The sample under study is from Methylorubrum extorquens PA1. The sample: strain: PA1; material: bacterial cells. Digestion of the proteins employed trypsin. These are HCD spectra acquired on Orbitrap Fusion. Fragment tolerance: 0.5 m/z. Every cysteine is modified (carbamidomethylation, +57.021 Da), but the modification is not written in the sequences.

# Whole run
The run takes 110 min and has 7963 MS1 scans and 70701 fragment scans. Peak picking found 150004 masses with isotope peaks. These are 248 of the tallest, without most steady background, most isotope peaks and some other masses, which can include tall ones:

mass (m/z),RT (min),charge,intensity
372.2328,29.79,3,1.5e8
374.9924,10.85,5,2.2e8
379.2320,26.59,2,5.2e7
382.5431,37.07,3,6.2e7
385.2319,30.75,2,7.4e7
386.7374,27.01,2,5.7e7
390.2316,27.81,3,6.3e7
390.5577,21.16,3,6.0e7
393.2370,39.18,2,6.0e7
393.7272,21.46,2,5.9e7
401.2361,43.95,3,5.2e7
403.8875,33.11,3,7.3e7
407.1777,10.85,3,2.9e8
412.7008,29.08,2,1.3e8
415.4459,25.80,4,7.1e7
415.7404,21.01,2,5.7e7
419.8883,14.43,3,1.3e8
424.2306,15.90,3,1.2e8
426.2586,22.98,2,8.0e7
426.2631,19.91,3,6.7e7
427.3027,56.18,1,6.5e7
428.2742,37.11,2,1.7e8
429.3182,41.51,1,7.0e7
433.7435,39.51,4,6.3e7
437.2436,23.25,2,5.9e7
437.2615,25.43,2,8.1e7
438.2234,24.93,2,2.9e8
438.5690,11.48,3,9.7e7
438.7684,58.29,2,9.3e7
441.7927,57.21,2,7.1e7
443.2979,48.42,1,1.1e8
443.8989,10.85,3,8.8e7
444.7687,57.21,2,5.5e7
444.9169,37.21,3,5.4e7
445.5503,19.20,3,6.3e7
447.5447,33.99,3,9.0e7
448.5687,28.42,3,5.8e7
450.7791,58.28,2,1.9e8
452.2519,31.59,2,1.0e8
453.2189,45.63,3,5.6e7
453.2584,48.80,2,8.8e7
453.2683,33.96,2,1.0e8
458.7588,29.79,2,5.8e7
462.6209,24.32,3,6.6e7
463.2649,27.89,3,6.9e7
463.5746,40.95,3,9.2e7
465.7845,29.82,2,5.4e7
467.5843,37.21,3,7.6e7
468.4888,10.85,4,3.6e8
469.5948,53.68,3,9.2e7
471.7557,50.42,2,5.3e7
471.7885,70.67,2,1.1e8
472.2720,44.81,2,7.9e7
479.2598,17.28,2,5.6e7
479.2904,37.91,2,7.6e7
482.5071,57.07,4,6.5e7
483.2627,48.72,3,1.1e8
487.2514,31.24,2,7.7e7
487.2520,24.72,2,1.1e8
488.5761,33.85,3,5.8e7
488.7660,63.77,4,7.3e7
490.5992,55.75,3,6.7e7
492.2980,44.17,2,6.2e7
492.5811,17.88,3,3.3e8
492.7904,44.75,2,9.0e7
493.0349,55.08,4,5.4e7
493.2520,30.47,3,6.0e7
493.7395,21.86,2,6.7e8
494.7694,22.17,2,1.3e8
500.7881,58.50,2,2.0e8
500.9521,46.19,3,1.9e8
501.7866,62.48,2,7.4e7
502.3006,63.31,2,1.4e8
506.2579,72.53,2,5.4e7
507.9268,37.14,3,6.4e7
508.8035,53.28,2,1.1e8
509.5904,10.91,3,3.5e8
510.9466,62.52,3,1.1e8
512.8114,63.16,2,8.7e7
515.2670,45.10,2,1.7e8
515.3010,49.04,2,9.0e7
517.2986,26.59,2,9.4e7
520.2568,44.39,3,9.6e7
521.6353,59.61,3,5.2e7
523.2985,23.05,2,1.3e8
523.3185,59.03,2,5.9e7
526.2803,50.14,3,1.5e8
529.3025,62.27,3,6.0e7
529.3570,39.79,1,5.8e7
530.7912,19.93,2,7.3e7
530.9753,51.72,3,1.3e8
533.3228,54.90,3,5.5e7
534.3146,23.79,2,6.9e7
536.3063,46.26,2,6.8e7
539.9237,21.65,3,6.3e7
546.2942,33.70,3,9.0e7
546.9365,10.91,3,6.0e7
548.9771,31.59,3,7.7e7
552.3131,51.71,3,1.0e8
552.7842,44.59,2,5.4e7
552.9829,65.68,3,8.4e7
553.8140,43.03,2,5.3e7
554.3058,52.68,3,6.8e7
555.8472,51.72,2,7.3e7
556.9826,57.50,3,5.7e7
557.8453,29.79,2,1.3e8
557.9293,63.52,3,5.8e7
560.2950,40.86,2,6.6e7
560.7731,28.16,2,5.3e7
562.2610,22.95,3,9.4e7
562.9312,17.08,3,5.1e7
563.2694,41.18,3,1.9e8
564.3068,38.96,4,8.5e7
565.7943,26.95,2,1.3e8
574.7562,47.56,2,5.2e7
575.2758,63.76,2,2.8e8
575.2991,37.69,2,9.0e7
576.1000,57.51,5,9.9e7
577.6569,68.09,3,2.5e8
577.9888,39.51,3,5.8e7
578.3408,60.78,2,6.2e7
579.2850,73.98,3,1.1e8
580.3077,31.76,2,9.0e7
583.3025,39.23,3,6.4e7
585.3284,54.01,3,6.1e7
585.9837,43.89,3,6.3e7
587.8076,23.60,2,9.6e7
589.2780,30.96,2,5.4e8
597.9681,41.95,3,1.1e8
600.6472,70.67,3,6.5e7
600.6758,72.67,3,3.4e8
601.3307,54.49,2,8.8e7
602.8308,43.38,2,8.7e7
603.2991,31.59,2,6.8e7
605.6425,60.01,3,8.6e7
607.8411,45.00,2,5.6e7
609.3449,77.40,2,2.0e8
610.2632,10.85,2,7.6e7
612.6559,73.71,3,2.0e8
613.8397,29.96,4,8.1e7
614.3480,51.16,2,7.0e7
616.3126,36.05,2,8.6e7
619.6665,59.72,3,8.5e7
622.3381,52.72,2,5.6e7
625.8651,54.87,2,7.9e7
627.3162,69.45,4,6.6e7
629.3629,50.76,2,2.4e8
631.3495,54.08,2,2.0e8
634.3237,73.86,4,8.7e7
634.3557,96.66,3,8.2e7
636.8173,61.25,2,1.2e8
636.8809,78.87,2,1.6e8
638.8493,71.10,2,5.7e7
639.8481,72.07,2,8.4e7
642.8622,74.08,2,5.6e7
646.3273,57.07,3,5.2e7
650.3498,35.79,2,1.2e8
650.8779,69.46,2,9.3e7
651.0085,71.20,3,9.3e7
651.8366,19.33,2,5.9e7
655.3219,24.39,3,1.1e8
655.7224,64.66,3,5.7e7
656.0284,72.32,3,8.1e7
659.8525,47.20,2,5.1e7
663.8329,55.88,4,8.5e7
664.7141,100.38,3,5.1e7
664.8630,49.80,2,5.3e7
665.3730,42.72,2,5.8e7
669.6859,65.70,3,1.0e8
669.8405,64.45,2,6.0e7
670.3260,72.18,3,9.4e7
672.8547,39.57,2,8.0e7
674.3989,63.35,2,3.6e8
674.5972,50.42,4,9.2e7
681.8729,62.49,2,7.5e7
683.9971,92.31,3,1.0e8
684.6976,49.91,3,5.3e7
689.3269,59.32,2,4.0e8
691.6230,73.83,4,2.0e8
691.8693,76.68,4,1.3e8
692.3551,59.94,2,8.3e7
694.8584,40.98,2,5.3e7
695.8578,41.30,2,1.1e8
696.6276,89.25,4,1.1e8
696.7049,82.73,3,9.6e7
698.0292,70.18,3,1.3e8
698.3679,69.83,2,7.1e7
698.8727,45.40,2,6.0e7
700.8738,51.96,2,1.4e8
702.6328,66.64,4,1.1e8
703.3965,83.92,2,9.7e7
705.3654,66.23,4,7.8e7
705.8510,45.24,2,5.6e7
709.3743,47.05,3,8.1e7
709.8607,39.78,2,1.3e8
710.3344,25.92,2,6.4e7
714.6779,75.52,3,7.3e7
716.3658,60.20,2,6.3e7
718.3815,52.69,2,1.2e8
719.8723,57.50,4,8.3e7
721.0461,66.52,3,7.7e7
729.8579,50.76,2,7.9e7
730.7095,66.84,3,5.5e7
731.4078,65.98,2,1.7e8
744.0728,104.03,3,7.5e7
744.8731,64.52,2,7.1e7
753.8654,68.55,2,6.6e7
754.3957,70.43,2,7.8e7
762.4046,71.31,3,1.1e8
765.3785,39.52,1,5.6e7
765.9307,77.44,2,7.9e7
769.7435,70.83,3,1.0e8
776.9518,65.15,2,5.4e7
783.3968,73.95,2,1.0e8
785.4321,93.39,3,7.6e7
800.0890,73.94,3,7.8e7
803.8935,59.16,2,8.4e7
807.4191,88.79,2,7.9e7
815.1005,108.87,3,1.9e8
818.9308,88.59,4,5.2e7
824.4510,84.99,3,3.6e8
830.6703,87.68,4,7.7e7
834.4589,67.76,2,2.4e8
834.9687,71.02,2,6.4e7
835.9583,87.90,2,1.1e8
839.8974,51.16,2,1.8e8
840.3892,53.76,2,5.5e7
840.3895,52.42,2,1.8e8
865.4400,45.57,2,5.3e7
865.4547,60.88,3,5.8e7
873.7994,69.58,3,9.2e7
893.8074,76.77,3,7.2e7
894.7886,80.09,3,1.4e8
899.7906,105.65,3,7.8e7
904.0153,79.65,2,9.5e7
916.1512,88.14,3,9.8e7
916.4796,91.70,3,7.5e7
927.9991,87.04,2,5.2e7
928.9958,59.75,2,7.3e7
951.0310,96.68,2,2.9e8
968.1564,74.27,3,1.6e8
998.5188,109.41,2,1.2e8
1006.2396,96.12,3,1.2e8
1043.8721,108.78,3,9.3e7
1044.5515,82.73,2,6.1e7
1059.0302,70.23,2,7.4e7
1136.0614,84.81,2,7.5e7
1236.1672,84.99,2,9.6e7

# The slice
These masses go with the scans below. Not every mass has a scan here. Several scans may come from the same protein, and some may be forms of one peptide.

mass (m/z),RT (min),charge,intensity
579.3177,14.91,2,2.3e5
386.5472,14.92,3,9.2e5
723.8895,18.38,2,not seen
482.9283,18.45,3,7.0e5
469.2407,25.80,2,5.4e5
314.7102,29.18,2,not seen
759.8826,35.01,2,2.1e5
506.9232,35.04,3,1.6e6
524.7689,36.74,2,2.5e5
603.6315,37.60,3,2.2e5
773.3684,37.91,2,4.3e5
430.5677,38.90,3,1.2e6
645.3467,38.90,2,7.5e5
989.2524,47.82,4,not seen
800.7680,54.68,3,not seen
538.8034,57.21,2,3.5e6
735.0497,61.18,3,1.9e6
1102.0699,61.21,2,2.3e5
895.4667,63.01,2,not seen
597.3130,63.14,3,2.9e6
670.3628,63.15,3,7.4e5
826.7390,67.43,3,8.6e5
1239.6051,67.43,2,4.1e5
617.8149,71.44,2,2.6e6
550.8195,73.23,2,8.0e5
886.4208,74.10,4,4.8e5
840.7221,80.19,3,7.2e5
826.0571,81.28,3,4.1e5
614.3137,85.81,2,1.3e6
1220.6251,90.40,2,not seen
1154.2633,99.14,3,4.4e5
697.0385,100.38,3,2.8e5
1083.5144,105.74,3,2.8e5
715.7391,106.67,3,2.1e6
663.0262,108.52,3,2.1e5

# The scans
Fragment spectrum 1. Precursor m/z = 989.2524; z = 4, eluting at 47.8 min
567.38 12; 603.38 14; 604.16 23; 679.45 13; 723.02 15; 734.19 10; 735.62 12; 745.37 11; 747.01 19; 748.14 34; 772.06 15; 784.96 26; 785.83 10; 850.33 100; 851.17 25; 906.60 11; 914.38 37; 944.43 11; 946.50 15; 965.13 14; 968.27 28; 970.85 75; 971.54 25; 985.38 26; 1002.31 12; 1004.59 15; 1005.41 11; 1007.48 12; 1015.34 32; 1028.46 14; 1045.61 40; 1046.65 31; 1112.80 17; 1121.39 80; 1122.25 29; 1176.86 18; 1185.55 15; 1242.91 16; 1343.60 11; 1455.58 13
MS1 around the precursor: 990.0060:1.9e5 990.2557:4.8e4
Annotated peaks: 679.45 -> b12^2 | 745.37 -> b6 | 748.14 -> y21^3 | 850.33 -> y7 or y16^2 | 914.38 -> y17^2 | 944.43 -> b8 | 970.85 -> y27^3 | 971.54 -> y18^2 | 1004.59 -> y28^3 | 1015.34 -> y19^2 | 1028.46 -> b9-NH3 | 1045.61 -> b9 | 1046.65 -> b9 isotope | 1121.39 -> y21^2 | 1185.55 -> y22^2 | 1242.91 -> y23^2 | 1455.58 -> y27^2
Shortlist:
1. MRQEAEQATPQSLDQPDSDQPASPAATPRPVLLRPR (0.90)
Protein: NUDIX hydrolase (KEC54_13370, A0AAX3WQV2, Methylorubrum extorquens)

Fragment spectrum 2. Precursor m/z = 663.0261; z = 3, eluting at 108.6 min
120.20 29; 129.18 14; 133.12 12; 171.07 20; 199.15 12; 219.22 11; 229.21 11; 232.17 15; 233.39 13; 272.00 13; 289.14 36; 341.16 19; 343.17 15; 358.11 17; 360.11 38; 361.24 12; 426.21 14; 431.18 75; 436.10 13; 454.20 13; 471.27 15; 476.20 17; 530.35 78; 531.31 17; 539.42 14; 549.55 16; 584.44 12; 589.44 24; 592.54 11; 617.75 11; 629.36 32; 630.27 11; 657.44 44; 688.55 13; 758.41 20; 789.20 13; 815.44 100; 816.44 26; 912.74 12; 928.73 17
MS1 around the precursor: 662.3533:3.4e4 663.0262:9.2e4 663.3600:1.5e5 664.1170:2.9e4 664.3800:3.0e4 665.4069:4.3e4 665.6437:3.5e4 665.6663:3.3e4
Annotated peaks: 120.20 -> imm(F) | 229.21 -> b3 | 232.17 -> y2 | 289.14 -> y3 | 341.16 -> b4-NH3 | 343.17 -> y4-NH3 | 358.11 -> b4 | 360.11 -> y4 | 361.24 -> y4 isotope | 431.18 -> y5 | 454.20 -> b5-NH3 | 471.27 -> b5 | 530.35 -> y6 | 531.31 -> y6 isotope | 584.44 -> b6 | 629.36 -> y7 | 758.41 -> y8 | 815.44 -> y9 | 816.44 -> y9 isotope
Shortlist:
1. GGNEILSGIAFLGEVVAAGGR (0.99)
Protein: ABC transporter permease (BK022_10795, A0A1S1P7L9, Methylorubrum extorquens)

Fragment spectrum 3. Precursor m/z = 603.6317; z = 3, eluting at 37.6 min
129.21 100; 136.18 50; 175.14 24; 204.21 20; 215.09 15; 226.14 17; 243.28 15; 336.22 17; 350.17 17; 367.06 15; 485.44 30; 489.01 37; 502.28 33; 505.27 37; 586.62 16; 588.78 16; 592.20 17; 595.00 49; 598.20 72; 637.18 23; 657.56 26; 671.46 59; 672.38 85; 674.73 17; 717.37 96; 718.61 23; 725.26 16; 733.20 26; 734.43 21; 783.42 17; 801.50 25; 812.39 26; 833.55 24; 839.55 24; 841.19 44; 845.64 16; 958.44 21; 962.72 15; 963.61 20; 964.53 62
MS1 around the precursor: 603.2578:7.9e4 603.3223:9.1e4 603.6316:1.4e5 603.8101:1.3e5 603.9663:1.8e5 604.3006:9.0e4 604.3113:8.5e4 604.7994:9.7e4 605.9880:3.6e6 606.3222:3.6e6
Annotated peaks: 175.14 -> y1 | 226.14 -> b3-NH3 | 243.28 -> b3 | 489.01 -> y9^2 | 505.27 -> y5 | 672.38 -> b13-H2O^2 | 674.73 -> y12^2 | 717.37 -> y7 | 725.26 -> b14^2 | 812.39 -> y15^2 | 833.55 -> b8 | 841.19 -> y16^2 | 964.53 -> b9
Shortlist:
1. KGGFAICVMKPDGSGER (0.99)
Protein: Tol-Pal system protein TolB (tolB, A0AAX3WHL1, Methylorubrum extorquens)

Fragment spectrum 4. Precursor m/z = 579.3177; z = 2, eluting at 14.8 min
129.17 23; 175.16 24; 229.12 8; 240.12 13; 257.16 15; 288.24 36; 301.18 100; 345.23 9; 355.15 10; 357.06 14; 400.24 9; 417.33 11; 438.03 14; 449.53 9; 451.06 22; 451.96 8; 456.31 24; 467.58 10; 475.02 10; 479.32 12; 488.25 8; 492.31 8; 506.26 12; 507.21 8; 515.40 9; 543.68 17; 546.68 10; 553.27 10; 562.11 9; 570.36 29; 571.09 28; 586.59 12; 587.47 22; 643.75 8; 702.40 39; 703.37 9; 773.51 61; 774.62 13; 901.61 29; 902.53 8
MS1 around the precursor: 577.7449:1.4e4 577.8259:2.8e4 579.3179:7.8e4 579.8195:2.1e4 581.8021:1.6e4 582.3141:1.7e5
Annotated peaks: 129.17 -> b2 | 175.16 -> y1 | 229.12 -> a3 | 240.12 -> b3-NH3 | 257.16 -> b3 | 288.24 -> y2 | 400.24 -> y3-NH3 | 417.33 -> y3 | 456.31 -> b5 | 488.25 -> y4 | 492.31 -> b10^2 | 515.40 -> y9^2 | 553.27 -> b6-H2O | 587.47 -> y5 | 702.40 -> y6 | 703.37 -> y6 isotope | 773.51 -> y7 | 774.62 -> y7 isotope | 901.61 -> y8 | 902.53 -> y8 isotope
Shortlist:
1. AGQKADVAEIR (0.99)
Protein: Protein-export membrane protein SecF (secF, A0A1S1PA29, Methylorubrum extorquens)

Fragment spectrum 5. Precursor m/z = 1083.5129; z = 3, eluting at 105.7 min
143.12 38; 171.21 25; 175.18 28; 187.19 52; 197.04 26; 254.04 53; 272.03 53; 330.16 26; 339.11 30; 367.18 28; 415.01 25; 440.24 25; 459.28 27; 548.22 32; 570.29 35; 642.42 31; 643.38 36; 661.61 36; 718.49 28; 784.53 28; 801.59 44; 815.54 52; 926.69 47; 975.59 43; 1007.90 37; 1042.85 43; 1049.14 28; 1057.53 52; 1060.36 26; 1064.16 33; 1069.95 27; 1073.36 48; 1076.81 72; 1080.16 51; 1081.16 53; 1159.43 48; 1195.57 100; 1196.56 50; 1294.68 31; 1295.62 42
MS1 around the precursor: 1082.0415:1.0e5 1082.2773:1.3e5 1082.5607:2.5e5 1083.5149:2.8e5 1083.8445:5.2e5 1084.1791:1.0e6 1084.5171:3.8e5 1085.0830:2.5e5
Annotated peaks: 143.12 -> a2 | 171.21 -> b2 | 175.18 -> y1 | 197.04 -> y3^2 | 272.03 -> b3 | 367.18 -> b4-H2O | 815.54 -> b8-H2O | 926.69 -> y17^2 | 975.59 -> y9 | 1159.43 -> y21^2 | 1195.57 -> y11 | 1196.56 -> y11 isotope | 1294.68 -> y12
Shortlist:
1. AVTIDADFVGFTCPDVFVVGYGMDAAHAFR (0.90)
Protein: Hypoxanthine phosphoribosyltransferase (hpt, A0A2N9AQD2, Methylorubrum extorquens)

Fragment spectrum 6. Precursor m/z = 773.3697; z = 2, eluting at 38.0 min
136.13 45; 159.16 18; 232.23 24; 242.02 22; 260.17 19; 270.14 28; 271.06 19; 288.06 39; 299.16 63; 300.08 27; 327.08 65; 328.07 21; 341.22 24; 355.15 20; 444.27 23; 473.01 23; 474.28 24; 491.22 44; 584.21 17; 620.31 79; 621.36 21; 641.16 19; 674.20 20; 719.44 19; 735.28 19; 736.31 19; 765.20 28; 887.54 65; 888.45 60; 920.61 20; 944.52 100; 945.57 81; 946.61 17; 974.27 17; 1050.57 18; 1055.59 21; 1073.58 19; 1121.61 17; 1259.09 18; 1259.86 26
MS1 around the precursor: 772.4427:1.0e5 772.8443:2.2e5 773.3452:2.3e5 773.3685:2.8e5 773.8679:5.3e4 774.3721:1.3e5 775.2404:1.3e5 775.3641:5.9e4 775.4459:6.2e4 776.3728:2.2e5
Annotated peaks: 260.17 -> a2 | 270.14 -> b2-H2O | 288.06 -> b2 | 341.22 -> b3-H2O | 444.27 -> y9^2 | 473.01 -> y10^2 | 474.28 -> b4 | 491.22 -> y5 | 584.21 -> b5-H2O | 620.31 -> y6 | 621.36 -> y6 isotope | 641.16 -> b6-H2O | 719.44 -> y7 | 765.20 -> p-NH3^2 | 887.54 -> y9 | 944.52 -> y10 | 1055.59 -> b10
Shortlist:
1. WTADQGPAVESASAR (0.99)
Protein: ABC transporter permease (BK022_10795, A0A1S1P7L9, Methylorubrum extorquens)

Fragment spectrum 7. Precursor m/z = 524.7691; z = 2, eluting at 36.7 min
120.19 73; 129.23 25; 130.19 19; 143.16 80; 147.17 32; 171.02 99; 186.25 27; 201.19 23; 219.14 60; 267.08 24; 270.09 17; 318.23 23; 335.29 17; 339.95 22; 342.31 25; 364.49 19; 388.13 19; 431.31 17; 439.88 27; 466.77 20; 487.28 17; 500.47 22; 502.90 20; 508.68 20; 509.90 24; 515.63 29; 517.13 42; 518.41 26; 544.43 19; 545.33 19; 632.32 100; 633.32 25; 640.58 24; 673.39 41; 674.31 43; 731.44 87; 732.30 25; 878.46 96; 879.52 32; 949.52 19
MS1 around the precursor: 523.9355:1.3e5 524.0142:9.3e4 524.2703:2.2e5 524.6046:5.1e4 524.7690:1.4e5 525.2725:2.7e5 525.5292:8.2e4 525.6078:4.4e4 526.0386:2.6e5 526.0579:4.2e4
Annotated peaks: 120.19 -> imm(F) | 129.23 -> y1-H2O | 143.16 -> a2 | 147.17 -> y1 | 171.02 -> b2 | 318.23 -> b3 | 388.13 -> y4 | 439.88 -> y8^2 | 515.63 -> p-H2O^2 | 517.13 -> y5 | 632.32 -> y6 | 633.32 -> y6 isotope | 731.44 -> y7 | 732.30 -> y7 isotope | 878.46 -> y8 | 879.52 -> y8 isotope | 949.52 -> y9
Shortlist:
1. VAFVDESGPK (0.99)
Protein: Tol-Pal system protein TolB (tolB, A0AAX3WHL1, Methylorubrum extorquens)

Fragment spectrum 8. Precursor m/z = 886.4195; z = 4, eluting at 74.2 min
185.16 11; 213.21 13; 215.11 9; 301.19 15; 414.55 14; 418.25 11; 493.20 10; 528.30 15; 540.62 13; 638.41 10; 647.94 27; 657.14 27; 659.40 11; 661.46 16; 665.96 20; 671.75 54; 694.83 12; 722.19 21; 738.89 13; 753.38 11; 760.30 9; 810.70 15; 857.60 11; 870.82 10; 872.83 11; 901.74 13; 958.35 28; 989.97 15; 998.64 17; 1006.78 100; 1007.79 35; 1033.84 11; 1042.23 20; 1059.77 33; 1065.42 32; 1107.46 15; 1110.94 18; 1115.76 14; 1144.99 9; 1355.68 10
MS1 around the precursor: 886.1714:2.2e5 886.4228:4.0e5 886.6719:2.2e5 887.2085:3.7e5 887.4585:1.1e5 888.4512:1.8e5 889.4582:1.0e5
Annotated peaks: 185.16 -> a2 | 213.21 -> b2 | 301.19 -> y4-NH3 | 657.14 -> y8 or b12^2 | 671.75 -> y19^3 | 810.70 -> y23^3 | 872.83 -> y16^2 | 958.35 -> y18^2 | 1006.78 -> y19^2 | 1110.94 -> y31^3
Shortlist:
1. VLTEGFHNESPTFAPN[Deamidated]GQYVMFFRDPGGQGGGK (0.45)
2. VLTEGFHNESPTFAPNGQYVMFFRDPGGQGGGK as its M+1 isotope (0.15)
3. VLTEGFHNESPTFAPNGQ[Deamidated]YVMFFRDPGGQGGGK (0.15)
4. VLTEGFHN[Deamidated]ESPTFAPNGQYVMFFRDPGGQGGGK (0.05)
Protein: Tol-Pal system protein TolB (tolB, A0AAX3WHL1, Methylorubrum extorquens)

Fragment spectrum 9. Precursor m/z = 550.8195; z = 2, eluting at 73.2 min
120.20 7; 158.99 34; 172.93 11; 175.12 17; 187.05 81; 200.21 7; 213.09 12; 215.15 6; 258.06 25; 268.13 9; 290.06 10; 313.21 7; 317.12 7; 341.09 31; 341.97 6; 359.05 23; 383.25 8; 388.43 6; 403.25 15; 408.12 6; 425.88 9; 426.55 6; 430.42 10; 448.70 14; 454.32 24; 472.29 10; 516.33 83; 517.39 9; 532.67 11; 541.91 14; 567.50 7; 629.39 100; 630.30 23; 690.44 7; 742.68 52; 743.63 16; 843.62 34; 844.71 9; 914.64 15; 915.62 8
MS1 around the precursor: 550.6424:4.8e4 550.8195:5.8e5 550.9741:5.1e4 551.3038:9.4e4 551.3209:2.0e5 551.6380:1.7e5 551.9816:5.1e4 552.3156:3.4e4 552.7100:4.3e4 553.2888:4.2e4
Annotated peaks: 158.99 -> a2 | 175.12 -> y1 | 187.05 -> b2 | 258.06 -> b3 | 290.06 -> y2 | 341.09 -> b4-H2O | 359.05 -> b4 | 403.25 -> y3 | 454.32 -> b5-H2O | 472.29 -> b5 | 516.33 -> y4 | 517.39 -> y4 isotope | 541.91 -> p-H2O^2 | 567.50 -> b6-H2O | 629.39 -> y5 | 630.30 -> y5 isotope | 742.68 -> y6 | 743.63 -> y6 isotope | 843.62 -> y7 | 844.71 -> y7 isotope | 914.64 -> y8 | 915.62 -> y8 isotope
Shortlist:
1. DAATLIILDR (0.99)
Protein: NUDIX hydrolase (KEC54_13370, A0AAX3WQV2, Methylorubrum extorquens)

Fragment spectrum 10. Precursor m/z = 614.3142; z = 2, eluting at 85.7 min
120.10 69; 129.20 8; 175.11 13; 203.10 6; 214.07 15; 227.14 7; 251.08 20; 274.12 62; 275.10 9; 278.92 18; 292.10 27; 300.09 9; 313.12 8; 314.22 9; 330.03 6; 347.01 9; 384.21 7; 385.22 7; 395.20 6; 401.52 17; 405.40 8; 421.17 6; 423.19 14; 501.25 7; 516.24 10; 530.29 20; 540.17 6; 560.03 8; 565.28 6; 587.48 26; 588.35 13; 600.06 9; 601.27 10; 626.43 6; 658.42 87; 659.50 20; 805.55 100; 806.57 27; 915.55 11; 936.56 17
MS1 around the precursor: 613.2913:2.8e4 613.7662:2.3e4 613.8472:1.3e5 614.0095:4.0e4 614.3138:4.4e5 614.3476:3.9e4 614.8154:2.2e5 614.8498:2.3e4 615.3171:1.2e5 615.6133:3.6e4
Annotated peaks: 120.10 -> imm(F) | 175.11 -> y1 | 274.12 -> b3-H2O | 292.10 -> b3 | 330.03 -> y6^2 | 384.21 -> y3-NH3 | 395.20 -> a4 | 401.52 -> y3 | 423.19 -> b4 | 516.24 -> y4 | 587.48 -> y5 | 588.35 -> y5 isotope | 658.42 -> y6 | 659.50 -> y6 isotope | 805.55 -> y7 | 806.57 -> y7 isotope | 936.56 -> y8
Shortlist:
1. GSFMFAADLLR (0.99)
Protein: Hypoxanthine phosphoribosyltransferase (hpt, A0A2N9AQD2, Methylorubrum extorquens)

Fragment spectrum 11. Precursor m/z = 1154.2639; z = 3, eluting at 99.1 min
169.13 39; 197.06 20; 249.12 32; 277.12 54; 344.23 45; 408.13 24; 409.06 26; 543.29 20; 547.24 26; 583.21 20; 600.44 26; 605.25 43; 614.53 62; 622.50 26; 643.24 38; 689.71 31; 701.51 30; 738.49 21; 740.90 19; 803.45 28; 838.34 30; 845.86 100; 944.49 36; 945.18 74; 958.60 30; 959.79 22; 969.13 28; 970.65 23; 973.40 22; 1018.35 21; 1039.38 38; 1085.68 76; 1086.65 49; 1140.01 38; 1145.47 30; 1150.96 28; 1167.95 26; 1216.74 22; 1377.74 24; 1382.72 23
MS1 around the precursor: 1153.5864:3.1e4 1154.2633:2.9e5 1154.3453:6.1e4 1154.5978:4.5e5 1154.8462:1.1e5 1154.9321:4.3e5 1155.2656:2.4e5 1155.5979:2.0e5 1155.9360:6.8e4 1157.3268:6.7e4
Annotated peaks: 249.12 -> a2 | 277.12 -> b2 | 408.13 -> b3 | 543.29 -> y10^2 | 614.53 -> y6 | 622.50 -> b5 | 689.71 -> b12^2 | 701.51 -> y7 | 845.86 -> y16^2 | 944.49 -> y18^2 | 970.65 -> y9-H2O | 1085.68 -> y10 | 1086.65 -> y10 isotope | 1377.74 -> b12
Shortlist:
1. LYMVDITGKVEQPVPTPSFASDPTWSPLLSGK (0.90)
Protein: Tol-Pal system protein TolB (tolB, A0AAX3WHL1, Methylorubrum extorquens)

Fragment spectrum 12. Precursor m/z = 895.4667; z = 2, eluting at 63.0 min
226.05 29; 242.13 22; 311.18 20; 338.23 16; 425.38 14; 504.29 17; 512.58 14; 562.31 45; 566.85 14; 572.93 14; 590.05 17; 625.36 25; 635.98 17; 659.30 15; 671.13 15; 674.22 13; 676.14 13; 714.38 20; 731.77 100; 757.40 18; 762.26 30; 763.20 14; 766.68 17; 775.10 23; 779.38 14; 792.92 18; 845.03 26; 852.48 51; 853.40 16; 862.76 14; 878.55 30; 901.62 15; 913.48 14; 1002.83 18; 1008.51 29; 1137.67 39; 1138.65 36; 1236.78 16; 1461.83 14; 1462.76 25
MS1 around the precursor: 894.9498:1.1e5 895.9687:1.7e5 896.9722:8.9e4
Annotated peaks: 242.13 -> b3 | 311.18 -> b4-H2O | 338.23 -> y2 | 425.38 -> y3 | 625.36 -> y5 | 731.77 -> y12^2 | 762.26 -> y6 | 763.20 -> y6 isotope | 775.10 -> y13^2 | 1008.51 -> y8 | 1137.67 -> y9 | 1236.78 -> y10 | 1461.83 -> y12
Shortlist:
1. AGLSPQVEFVHLSSYR (0.99)
Protein: Hypoxanthine phosphoribosyltransferase (hpt, A0A2N9AQD2, Methylorubrum extorquens)

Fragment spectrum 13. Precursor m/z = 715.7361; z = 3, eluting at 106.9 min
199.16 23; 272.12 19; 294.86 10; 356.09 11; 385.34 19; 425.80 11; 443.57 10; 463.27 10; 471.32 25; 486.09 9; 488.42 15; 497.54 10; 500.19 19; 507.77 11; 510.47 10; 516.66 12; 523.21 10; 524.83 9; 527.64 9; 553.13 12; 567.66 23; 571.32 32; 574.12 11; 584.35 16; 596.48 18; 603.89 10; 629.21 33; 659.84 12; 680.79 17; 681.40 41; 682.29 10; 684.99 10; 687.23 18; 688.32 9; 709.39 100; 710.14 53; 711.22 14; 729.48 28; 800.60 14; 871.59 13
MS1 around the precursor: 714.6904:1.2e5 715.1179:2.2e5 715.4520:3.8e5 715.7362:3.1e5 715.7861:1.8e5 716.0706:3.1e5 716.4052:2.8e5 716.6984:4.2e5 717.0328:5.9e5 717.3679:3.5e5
Annotated peaks: 199.16 -> a2 | 272.12 -> y2 | 385.34 -> y3 | 500.19 -> y4 | 510.47 -> b5-H2O | 571.32 -> y5 | 629.21 -> b13-H2O^2 | 709.39 -> b15^2 | 729.48 -> y7 | 800.60 -> y8 | 871.59 -> y9
Shortlist:
1. LLTSLAAFTALTAAASAADLPR (0.90)
Protein: Porin (BK022_18035, A0A1S1P3A5, Methylorubrum extorquens)

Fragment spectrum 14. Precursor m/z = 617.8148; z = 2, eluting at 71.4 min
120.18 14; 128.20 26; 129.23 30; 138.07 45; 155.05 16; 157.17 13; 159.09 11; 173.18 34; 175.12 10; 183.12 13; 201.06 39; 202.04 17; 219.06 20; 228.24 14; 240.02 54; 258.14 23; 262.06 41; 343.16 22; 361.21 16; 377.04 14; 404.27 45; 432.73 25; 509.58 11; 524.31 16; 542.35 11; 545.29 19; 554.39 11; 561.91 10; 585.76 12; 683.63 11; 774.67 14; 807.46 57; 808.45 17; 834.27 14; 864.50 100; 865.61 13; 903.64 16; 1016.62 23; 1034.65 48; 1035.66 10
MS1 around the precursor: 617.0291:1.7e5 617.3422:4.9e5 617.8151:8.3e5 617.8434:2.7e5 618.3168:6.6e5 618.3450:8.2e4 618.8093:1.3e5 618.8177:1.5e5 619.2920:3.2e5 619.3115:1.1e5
Annotated peaks: 120.18 -> imm(F) | 157.17 -> y1-H2O | 159.09 -> imm(W) | 173.18 -> a2 | 175.12 -> y1 | 183.12 -> b2-H2O | 201.06 -> b2 | 240.02 -> b3-H2O | 258.14 -> b3 | 262.06 -> y2 | 343.16 -> a4 | 377.04 -> y3 | 404.27 -> y6^2 | 432.73 -> y7^2 | 524.31 -> y4 | 807.46 -> y6 | 808.45 -> y6 isotope | 864.50 -> y7 | 865.61 -> y7 isotope | 1016.62 -> y9-H2O | 1034.65 -> y9 | 1035.66 -> y9 isotope
Shortlist:
1. VTGLGPWFDSR (0.99)
Protein: Tol-Pal system protein TolB (tolB, A0AAX3WHL1, Methylorubrum extorquens)

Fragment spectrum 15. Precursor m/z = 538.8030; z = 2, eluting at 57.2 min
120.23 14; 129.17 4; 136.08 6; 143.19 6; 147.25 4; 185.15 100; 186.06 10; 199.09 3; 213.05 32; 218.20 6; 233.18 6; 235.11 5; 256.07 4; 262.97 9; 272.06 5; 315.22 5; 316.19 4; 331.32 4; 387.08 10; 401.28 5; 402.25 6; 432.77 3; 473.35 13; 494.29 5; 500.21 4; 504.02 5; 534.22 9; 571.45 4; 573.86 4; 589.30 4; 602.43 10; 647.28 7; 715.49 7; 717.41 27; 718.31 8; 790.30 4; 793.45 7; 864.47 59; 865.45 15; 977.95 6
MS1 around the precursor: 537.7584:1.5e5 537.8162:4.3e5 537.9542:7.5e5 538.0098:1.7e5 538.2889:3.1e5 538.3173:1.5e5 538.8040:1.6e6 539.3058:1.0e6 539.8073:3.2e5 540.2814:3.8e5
Annotated peaks: 120.23 -> imm(F) | 129.17 -> y1-H2O | 147.25 -> y1 | 185.15 -> a2 | 213.05 -> b2 | 218.20 -> y2 | 331.32 -> y3 | 402.25 -> y4 | 432.77 -> y8^2 | 473.35 -> y5 | 602.43 -> y6 | 647.28 -> a6 | 717.41 -> y7 | 718.31 -> y7 isotope | 864.47 -> y8 | 865.45 -> y8 isotope
Shortlist:
1. VLFDEAAIAK (0.99)
Protein: Hypoxanthine phosphoribosyltransferase (hpt, A0A2N9AQD2, Methylorubrum extorquens)

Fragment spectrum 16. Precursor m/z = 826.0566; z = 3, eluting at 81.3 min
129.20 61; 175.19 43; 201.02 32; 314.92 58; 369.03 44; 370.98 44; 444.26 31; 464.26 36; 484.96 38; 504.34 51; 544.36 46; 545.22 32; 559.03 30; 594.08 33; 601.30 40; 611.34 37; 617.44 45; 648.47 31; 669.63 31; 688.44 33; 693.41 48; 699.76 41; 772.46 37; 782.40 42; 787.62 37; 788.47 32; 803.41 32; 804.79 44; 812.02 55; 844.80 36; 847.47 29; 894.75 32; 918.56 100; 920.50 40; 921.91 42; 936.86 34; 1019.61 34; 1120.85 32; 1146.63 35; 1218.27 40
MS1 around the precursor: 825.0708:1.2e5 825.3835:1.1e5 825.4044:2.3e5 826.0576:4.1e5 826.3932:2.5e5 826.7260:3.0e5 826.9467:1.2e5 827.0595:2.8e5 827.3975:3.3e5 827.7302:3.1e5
Annotated peaks: 129.20 -> y1-H2O | 444.26 -> b3 | 504.34 -> y5 | 559.03 -> b14^3 | 617.44 -> y6 | 688.44 -> y7 | 803.41 -> y8 | 918.56 -> y9 | 1146.63 -> y11
Shortlist:
1. WKEIELDDGMIEVDDAIDANGK (0.90)
Protein: PepSY domain-containing protein (BK022_25465, A0A1S1P009, Methylorubrum extorquens)

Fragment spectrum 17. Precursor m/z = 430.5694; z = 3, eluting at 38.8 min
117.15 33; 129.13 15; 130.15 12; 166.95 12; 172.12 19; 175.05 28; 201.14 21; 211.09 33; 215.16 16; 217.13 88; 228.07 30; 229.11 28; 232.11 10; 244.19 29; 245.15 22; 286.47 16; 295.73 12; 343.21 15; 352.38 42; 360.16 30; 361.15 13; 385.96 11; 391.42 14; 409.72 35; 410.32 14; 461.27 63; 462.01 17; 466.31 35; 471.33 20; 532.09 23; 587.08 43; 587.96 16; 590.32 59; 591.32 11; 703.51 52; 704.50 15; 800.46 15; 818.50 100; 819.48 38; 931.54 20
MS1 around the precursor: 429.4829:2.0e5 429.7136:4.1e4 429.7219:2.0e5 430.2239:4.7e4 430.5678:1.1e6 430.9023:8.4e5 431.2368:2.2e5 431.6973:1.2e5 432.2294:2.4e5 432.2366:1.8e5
Annotated peaks: 175.05 -> y1 | 211.09 -> b2-NH3 | 228.07 -> b2 | 295.73 -> y5^2 | 343.21 -> y3-NH3 or y6-H2O^2 | 352.38 -> y6^2 | 360.16 -> y3 | 409.72 -> y7^2 | 461.27 -> y4 | 532.09 -> y9^2 | 587.08 -> b5 or y10-H2O^2 | 590.32 -> y5 | 591.32 -> y5 isotope | 703.51 -> y6 | 704.50 -> y6 isotope | 818.50 -> y7 | 819.48 -> y7 isotope | 931.54 -> y8
Shortlist:
1. VQMIDLETGKR (0.99)
Protein: Tol-Pal system protein TolB (tolB, A0AAX3WHL1, Methylorubrum extorquens)

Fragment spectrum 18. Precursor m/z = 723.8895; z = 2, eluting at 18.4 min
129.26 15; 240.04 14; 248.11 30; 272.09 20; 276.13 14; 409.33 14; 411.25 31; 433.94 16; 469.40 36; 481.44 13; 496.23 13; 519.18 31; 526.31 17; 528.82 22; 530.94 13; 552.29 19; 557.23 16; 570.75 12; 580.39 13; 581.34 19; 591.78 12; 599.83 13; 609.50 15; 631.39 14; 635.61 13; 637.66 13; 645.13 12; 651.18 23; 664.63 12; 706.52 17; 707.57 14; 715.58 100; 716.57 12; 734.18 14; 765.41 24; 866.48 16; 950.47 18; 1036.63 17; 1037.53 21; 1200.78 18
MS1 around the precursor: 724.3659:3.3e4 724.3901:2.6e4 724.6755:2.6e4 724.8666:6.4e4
Annotated peaks: 129.26 -> a1 or y1-H2O | 248.11 -> y2 | 411.25 -> y3 | 433.94 -> b8^2 | 469.40 -> b9^2 | 519.18 -> b10^2 | 581.34 -> y5 | 765.41 -> y7-H2O | 866.48 -> b8 | 1036.63 -> b10
Shortlist:
1. RTGHLVSDAVYTK (0.99)
Protein: Tol-Pal system protein TolB (tolB, A0AAX3WHL1, Methylorubrum extorquens)

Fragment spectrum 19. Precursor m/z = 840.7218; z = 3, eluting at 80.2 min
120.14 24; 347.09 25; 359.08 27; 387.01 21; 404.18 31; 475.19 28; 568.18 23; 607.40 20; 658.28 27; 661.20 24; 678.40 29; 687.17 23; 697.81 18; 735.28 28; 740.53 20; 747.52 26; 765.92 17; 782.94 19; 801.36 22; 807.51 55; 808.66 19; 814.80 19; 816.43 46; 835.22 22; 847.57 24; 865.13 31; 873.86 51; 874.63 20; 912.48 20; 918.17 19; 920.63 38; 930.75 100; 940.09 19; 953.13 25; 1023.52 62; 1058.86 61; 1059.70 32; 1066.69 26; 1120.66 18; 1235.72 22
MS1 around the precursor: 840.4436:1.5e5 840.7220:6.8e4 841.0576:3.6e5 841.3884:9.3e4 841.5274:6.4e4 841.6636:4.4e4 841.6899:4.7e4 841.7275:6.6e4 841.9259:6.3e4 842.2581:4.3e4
Annotated peaks: none made
Shortlist: no peptide assigned

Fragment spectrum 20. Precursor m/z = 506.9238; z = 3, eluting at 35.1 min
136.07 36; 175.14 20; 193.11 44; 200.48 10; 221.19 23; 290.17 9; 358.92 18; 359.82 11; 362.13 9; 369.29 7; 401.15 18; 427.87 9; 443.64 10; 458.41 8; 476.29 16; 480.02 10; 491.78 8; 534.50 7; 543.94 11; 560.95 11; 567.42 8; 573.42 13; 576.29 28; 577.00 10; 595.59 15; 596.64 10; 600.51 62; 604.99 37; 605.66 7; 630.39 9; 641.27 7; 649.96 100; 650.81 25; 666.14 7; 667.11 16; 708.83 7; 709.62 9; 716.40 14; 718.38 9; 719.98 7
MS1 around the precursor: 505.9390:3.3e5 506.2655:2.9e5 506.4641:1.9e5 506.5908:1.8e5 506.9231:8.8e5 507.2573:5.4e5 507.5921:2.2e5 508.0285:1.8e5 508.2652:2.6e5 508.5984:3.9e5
Annotated peaks: 136.07 -> imm(Y) | 175.14 -> y1 | 193.11 -> a2 | 221.19 -> b2 | 290.17 -> y2 | 401.15 -> y7^2 or y3-H2O | 476.29 -> y4 | 543.94 -> y9^2 | 600.51 -> y10^2 | 604.99 -> y5 | 649.96 -> y11^2 | 718.38 -> b6
Shortlist:
1. GYVLREPVEGEDR (0.99)
Protein: Cell cycle response regulator CtrA (ctrA, A0A2N9AXC6, Methylorubrum extorquens)

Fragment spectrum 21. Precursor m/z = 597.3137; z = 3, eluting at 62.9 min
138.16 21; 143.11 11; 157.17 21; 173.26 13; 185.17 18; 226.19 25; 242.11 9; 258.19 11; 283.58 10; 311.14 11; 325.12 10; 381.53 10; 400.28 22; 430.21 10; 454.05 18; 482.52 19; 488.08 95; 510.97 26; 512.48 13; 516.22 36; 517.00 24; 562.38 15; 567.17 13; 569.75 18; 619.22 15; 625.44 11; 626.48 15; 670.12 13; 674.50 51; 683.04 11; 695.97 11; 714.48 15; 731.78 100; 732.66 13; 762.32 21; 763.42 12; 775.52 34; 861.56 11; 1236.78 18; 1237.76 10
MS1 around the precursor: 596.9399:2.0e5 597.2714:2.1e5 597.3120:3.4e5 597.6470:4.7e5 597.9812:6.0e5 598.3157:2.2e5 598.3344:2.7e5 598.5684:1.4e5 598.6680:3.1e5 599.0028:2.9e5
Same neutral mass as scan 12, in a different charge state and at about the same time. The peaks in common include that scan's b3, y5, y6, y10 and y12^2.
Annotated peaks: 157.17 -> y1-H2O | 242.11 -> b3 | 311.14 -> b4-H2O | 488.08 -> y12^3 | 512.48 -> y4 | 569.75 -> y9^2 | 619.22 -> y10^2 | 625.44 -> y5 | 683.04 -> y11^2 | 731.78 -> y12^2 | 762.32 -> y6 | 763.42 -> y6 isotope | 861.56 -> y7 | 1236.78 -> y10 | 1237.76 -> y10 isotope
Shortlist:
1. AGLSPQVEFVHLSSYR (0.99)
Protein: Hypoxanthine phosphoribosyltransferase (hpt, A0A2N9AQD2, Methylorubrum extorquens)

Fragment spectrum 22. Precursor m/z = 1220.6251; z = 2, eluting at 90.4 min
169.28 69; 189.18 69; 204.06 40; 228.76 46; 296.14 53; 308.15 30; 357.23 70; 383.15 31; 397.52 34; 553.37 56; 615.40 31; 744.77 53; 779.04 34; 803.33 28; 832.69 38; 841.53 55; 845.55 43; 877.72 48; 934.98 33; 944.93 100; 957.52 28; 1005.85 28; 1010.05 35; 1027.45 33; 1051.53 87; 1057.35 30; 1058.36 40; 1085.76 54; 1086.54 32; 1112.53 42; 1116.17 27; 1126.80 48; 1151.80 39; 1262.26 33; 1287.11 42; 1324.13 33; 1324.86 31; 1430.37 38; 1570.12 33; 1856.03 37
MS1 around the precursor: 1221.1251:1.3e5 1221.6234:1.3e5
Compared with scan 11, the neutral mass is about 1020.53 Da lighter. The peaks in common include scan 11's y10, y16^2 and y18^2. Shifted by that mass: scan 11's b12 to 357.23 (b3 here).
Annotated peaks: 204.06 -> y2 | 357.23 -> b3 | 553.37 -> b5 | 845.55 -> y16^2 | 944.93 -> y18^2 | 1085.76 -> y10
Shortlist:
1. VEQPVPTPSFASDPTWSPLLSGK (0.90)
Protein: Tol-Pal system protein TolB (tolB, A0AAX3WHL1, Methylorubrum extorquens)

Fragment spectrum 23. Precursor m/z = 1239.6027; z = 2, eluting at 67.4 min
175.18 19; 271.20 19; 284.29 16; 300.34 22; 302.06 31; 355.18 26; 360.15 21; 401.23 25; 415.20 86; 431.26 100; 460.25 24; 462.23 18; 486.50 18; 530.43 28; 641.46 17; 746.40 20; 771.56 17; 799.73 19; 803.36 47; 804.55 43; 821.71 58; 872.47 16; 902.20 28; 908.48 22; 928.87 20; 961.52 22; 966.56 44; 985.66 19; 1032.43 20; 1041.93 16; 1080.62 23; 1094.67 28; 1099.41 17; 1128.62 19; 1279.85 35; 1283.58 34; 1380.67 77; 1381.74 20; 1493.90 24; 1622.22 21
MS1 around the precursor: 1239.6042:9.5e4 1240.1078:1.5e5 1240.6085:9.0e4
Annotated peaks: 175.18 -> y1 | 300.34 -> b2 | 360.15 -> y3 | 415.20 -> b3 | 431.26 -> y4 | 486.50 -> a4 | 530.43 -> y5 | 746.40 -> y7 | 803.36 -> y8 | 966.56 -> y9 | 985.66 -> b9 | 1080.62 -> b10-H2O | 1094.67 -> y10 | 1279.85 -> y12 | 1380.67 -> y13 | 1381.74 -> y13 isotope | 1493.90 -> y14
Shortlist:
1. LWDVASGQQITGQQYGTDVANAR (0.99)
Protein: Tol-Pal system protein TolB (tolB, A0AAX3WHL1, Methylorubrum extorquens)

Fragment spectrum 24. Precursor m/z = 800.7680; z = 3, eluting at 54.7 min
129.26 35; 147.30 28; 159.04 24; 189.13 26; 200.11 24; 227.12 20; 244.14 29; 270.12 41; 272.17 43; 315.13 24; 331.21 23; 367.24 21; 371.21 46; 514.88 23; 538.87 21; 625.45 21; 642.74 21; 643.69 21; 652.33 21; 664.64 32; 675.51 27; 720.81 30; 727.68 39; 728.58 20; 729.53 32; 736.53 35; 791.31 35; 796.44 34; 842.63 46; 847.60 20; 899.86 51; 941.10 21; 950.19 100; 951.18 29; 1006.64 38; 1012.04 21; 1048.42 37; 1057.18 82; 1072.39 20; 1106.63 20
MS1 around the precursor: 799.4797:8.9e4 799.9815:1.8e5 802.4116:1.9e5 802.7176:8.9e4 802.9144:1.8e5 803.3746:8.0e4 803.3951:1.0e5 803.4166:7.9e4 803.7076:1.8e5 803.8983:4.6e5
Annotated peaks: 129.26 -> y1-H2O | 147.30 -> y1 | 189.13 -> b2 | 200.11 -> y2-H2O | 270.12 -> b3-H2O | 315.13 -> y3 | 371.21 -> b4-H2O | 538.87 -> y10^2 | 736.53 -> y14^2 | 899.86 -> y18^2 | 941.10 -> y19-H2O^2 | 950.19 -> y19^2 | 1006.64 -> y20^2 | 1057.18 -> y21^2 | 1106.63 -> y22^2
Shortlist:
1. TSVTLTGIGVHSGNPAEITLHPAK (0.90)
Protein: UDP-3-O-acyl-N-acetylglucosamine deacetylase (lpxC, A0A1S1P7W7, Methylorubrum extorquens)

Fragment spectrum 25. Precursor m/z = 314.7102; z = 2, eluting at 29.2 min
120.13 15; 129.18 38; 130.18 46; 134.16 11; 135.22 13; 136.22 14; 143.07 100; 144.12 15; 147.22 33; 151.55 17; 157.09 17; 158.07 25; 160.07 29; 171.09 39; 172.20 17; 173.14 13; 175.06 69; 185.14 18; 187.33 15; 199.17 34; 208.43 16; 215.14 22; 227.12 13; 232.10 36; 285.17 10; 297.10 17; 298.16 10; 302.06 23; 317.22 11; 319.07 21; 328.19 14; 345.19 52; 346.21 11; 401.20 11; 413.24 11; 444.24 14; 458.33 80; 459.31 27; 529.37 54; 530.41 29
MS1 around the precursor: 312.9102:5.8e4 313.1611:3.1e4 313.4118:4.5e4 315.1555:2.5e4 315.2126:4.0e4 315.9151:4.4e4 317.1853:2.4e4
Annotated peaks: none made
Shortlist: unknown

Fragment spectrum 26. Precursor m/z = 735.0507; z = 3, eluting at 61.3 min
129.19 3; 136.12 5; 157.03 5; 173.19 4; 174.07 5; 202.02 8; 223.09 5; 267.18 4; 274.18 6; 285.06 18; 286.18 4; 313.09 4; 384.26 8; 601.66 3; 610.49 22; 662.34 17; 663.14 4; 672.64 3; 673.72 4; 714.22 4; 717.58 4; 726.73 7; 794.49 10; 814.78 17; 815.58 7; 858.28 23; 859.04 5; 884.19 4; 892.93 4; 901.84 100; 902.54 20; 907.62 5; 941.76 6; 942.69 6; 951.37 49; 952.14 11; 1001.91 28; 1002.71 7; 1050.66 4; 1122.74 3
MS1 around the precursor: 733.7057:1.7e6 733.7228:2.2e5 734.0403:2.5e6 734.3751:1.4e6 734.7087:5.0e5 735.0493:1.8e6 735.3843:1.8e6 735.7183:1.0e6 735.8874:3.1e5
Annotated peaks: 157.03 -> y1-H2O | 174.07 -> a2 | 202.02 -> b2 | 274.18 -> y2 | 285.06 -> b3-H2O | 384.26 -> b4-H2O | 672.64 -> y11^2 | 717.58 -> y6 | 814.78 -> y14^2 | 858.28 -> y15^2 | 901.84 -> y16^2 | 951.37 -> y17^2 | 1001.91 -> y18^2
Shortlist:
1. NSTVSSGQVEILRDVQSEVR (0.90)
Protein: Hypoxanthine phosphoribosyltransferase (hpt, A0A2N9AQD2, Methylorubrum extorquens)

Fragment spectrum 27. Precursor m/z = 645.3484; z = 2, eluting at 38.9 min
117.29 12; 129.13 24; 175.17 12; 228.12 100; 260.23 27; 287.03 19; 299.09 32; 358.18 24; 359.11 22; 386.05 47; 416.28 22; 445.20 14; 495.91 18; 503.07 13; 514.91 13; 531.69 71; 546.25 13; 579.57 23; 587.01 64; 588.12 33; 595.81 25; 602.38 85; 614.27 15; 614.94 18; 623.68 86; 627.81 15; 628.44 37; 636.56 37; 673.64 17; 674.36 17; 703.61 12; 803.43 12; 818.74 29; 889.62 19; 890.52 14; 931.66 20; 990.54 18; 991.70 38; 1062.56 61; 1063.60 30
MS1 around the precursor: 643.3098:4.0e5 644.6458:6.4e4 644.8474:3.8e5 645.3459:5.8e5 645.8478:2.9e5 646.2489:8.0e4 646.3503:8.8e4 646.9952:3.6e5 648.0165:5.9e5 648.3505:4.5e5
Same neutral mass as scan 17, in a different charge state and at about the same time. Recurring here: scan 17's b2, y1, y6, y8 and y9^2.
Annotated peaks: 175.17 -> y1 | 228.12 -> b2 | 531.69 -> y9^2 | 587.01 -> y10-H2O^2 or b5 | 595.81 -> y10^2 | 636.56 -> p-H2O^2 | 703.61 -> y6 | 931.66 -> y8 | 1062.56 -> y9 | 1063.60 -> y9 isotope
Shortlist:
1. VQMIDLETGKR (0.99)
Protein: Tol-Pal system protein TolB (tolB, A0AAX3WHL1, Methylorubrum extorquens)

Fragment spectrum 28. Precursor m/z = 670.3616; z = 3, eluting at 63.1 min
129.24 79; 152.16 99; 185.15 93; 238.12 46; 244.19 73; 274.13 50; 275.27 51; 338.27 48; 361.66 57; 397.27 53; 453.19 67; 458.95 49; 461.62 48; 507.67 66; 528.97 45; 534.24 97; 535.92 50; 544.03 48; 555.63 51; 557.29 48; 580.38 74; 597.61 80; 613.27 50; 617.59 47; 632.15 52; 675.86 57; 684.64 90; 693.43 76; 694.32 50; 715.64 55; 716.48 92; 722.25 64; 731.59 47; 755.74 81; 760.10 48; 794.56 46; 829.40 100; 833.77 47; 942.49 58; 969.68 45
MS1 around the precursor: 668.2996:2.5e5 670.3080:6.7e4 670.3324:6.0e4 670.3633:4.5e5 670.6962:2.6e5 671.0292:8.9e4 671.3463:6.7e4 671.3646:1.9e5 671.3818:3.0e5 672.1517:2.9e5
Annotated peaks: 238.12 -> a3 | 275.27 -> y2 | 534.24 -> b11^2 | 580.38 -> b6 | 693.43 -> b7 | 715.64 -> y13^2 | 716.48 -> y6 | 794.56 -> b8 | 829.40 -> y7 | 942.49 -> y8
Shortlist:
1. GHAQSVITTGDLIVNLDQK (0.95)
Protein: Cell cycle response regulator CtrA (ctrA, A0A2N9AXC6, Methylorubrum extorquens)

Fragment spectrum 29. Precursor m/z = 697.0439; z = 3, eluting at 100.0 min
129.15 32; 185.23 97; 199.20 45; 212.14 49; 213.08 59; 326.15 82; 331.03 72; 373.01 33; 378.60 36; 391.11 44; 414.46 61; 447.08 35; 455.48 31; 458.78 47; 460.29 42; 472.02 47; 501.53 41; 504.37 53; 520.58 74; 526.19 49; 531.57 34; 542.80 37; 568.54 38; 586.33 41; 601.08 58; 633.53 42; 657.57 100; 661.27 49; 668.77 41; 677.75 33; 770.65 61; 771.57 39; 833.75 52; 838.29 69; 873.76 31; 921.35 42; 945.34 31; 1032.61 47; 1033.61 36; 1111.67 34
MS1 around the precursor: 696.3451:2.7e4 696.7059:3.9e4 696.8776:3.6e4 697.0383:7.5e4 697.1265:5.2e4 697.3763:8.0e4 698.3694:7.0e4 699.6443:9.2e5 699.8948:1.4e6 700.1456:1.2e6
Annotated peaks: 129.15 -> y1-H2O | 185.23 -> a2 | 213.08 -> b2 | 326.15 -> b3 | 391.11 -> y3 | 504.37 -> y4 | 568.54 -> b5 | 633.53 -> y5 | 833.75 -> y7 | 1032.61 -> y9 | 1033.61 -> y9 isotope
Shortlist:
1. VLLIEDDSATAQSIELMLK (0.90)
Protein: Cell cycle response regulator CtrA (ctrA, A0A2N9AXC6, Methylorubrum extorquens)

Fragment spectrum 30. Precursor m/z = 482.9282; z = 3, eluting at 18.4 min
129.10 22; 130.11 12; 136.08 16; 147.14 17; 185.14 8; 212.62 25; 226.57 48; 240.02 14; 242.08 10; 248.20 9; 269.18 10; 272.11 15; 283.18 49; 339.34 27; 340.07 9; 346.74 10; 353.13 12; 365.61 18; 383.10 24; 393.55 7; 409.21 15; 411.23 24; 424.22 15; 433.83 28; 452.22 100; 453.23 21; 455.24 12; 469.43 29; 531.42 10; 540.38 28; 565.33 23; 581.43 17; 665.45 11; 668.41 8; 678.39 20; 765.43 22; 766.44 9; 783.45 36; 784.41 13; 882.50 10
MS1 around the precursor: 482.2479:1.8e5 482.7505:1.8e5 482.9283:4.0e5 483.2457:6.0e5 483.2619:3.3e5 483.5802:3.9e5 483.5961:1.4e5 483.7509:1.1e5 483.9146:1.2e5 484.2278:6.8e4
The same neutral mass as scan 18, in a different charge state and at about the same time. Shared peaks include scan 18's b8^2, b9^2, y2, y3 and y5.
Annotated peaks: 129.10 -> a1 or y1-H2O | 136.08 -> imm(Y) | 147.14 -> y1 | 226.57 -> b4^2 | 248.20 -> y2 | 283.18 -> b5^2 | 411.23 -> y3 | 424.22 -> a4 | 433.83 -> b8^2 | 452.22 -> b4 | 453.23 -> b4 isotope | 469.43 -> b9^2 | 565.33 -> b5 | 581.43 -> y5 | 678.39 -> y6-H2O | 765.43 -> y7-H2O | 766.44 -> y7-H2O isotope | 783.45 -> y7 | 784.41 -> y7 isotope | 882.50 -> y8
Shortlist:
1. RTGHLVSDAVYTK (0.99)
Protein: Tol-Pal system protein TolB (tolB, A0AAX3WHL1, Methylorubrum extorquens)

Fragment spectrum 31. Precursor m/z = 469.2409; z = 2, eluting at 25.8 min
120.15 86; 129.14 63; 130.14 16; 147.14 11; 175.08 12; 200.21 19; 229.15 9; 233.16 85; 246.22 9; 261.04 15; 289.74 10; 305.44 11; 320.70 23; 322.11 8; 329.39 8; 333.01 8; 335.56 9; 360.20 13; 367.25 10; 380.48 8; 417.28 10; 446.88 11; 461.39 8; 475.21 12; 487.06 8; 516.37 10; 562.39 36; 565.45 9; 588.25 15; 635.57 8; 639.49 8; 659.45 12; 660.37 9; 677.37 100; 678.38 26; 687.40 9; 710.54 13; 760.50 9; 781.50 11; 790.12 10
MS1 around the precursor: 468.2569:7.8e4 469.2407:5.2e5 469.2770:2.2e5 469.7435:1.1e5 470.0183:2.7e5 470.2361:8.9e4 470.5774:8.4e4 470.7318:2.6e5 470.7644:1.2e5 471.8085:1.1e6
Annotated peaks: 175.08 -> y1 | 233.16 -> a2 | 261.04 -> b2 | 360.20 -> y3 | 461.39 -> y4 | 562.39 -> y5 | 635.57 -> b6 | 677.37 -> y6 | 678.38 -> y6 isotope
Shortlist:
1. FLDTTGQR (0.99)
Protein: ABC transporter permease (BK022_10795, A0A1S1P7L9, Methylorubrum extorquens)

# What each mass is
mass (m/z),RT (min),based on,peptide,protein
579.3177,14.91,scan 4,AGQKADVAEIR,secF
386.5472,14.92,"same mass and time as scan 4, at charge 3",AGQKADVAEIR,secF
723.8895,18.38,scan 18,RTGHLVSDAVYTK,tolB
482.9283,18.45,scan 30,RTGHLVSDAVYTK,tolB
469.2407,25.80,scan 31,FLDTTGQR,ABC transporter permease (A0A1S1P7L9)
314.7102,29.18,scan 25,unknown,-
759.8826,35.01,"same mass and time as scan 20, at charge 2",GYVLREPVEGEDR,ctrA
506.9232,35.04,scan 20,GYVLREPVEGEDR,ctrA
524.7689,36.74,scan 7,VAFVDESGPK,tolB
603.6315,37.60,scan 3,KGGFAICVMKPDGSGER,tolB
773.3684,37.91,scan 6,WTADQGPAVESASAR,ABC transporter permease (A0A1S1P7L9)
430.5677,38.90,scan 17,VQMIDLETGKR,tolB
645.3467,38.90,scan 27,VQMIDLETGKR,tolB
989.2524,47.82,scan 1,MRQEAEQATPQSLDQPDSDQPASPAATPRPVLLRPR,NUDIX hydrolase (A0AAX3WQV2)
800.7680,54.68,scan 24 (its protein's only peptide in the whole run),TSVTLTGIGVHSGNPAEITLHPAK,lpxC (rests on one peptide)
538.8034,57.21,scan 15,VLFDEAAIAK,hpt
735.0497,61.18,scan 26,NSTVSSGQVEILRDVQSEVR,hpt
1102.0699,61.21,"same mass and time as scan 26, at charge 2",NSTVSSGQVEILRDVQSEVR,hpt
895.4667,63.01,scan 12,AGLSPQVEFVHLSSYR,hpt
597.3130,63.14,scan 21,AGLSPQVEFVHLSSYR,hpt
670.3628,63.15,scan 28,GHAQSVITTGDLIVNLDQK,ctrA
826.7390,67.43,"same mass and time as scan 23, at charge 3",LWDVASGQQITGQQYGTDVANAR,tolB
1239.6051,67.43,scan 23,LWDVASGQQITGQQYGTDVANAR,tolB
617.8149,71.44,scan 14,VTGLGPWFDSR,tolB
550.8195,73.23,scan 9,DAATLIILDR,NUDIX hydrolase (A0AAX3WQV2)
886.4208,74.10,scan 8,VLTEGFHNESPTFAPN[Deamidated]GQYVMFFRDPGGQGGGK (modification uncertain),tolB
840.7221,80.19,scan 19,unknown,-
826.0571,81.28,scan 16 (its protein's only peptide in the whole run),WKEIELDDGMIEVDDAIDANGK,PepSY domain-containing protein (A0A1S1P009) (rests on one peptide)
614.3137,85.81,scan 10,GSFMFAADLLR,hpt
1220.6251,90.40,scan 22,VEQPVPTPSFASDPTWSPLLSGK,tolB
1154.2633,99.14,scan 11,LYMVDITGKVEQPVPTPSFASDPTWSPLLSGK,tolB
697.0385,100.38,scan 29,VLLIEDDSATAQSIELMLK,ctrA
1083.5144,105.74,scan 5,AVTIDADFVGFTCPDVFVVGYGMDAAHAFR,hpt
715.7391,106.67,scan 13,LLTSLAAFTALTAAASAADLPR,Porin (A0A1S1P3A5)
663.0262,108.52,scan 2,GGNEILSGIAFLGEVVAAGGR,ABC transporter permease (A0A1S1P7L9)

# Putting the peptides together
- Scans 1 and 9: 2 peptides of NUDIX hydrolase (KEC54_13370, A0AAX3WQV2, Methylorubrum extorquens). These scans cover residues 1-46 of its 257 residues.
- Scans 2, 6 and 31: 3 peptides of ABC transporter permease (BK022_10795, A0A1S1P7L9, Methylorubrum extorquens). These scans cover residues 30-44, 121-128 and 132-152 of its 382 residues.
- Scans 3, 7, 8, 11, 14, 17, 18, 22, 23, 27 and 30: 9 peptides of Tol-Pal system protein TolB (tolB, A0AAX3WHL1, Methylorubrum extorquens). These scans cover residues 129-185, 238-248 and 365-446 of its 446 residues.
- Scans 5, 10, 12, 15, 21 and 26: 5 peptides of Hypoxanthine phosphoribosyltransferase (hpt, A0A2N9AQD2, Methylorubrum extorquens). These scans cover residues 35-44, 69-79, 84-119 and 164-193 of its 214 residues.
- Scans 20, 28 and 29: 3 peptides of Cell cycle response regulator CtrA (ctrA, A0A2N9AXC6, Methylorubrum extorquens). These scans cover residues 7-25, 125-143 and 222-234 of its 237 residues.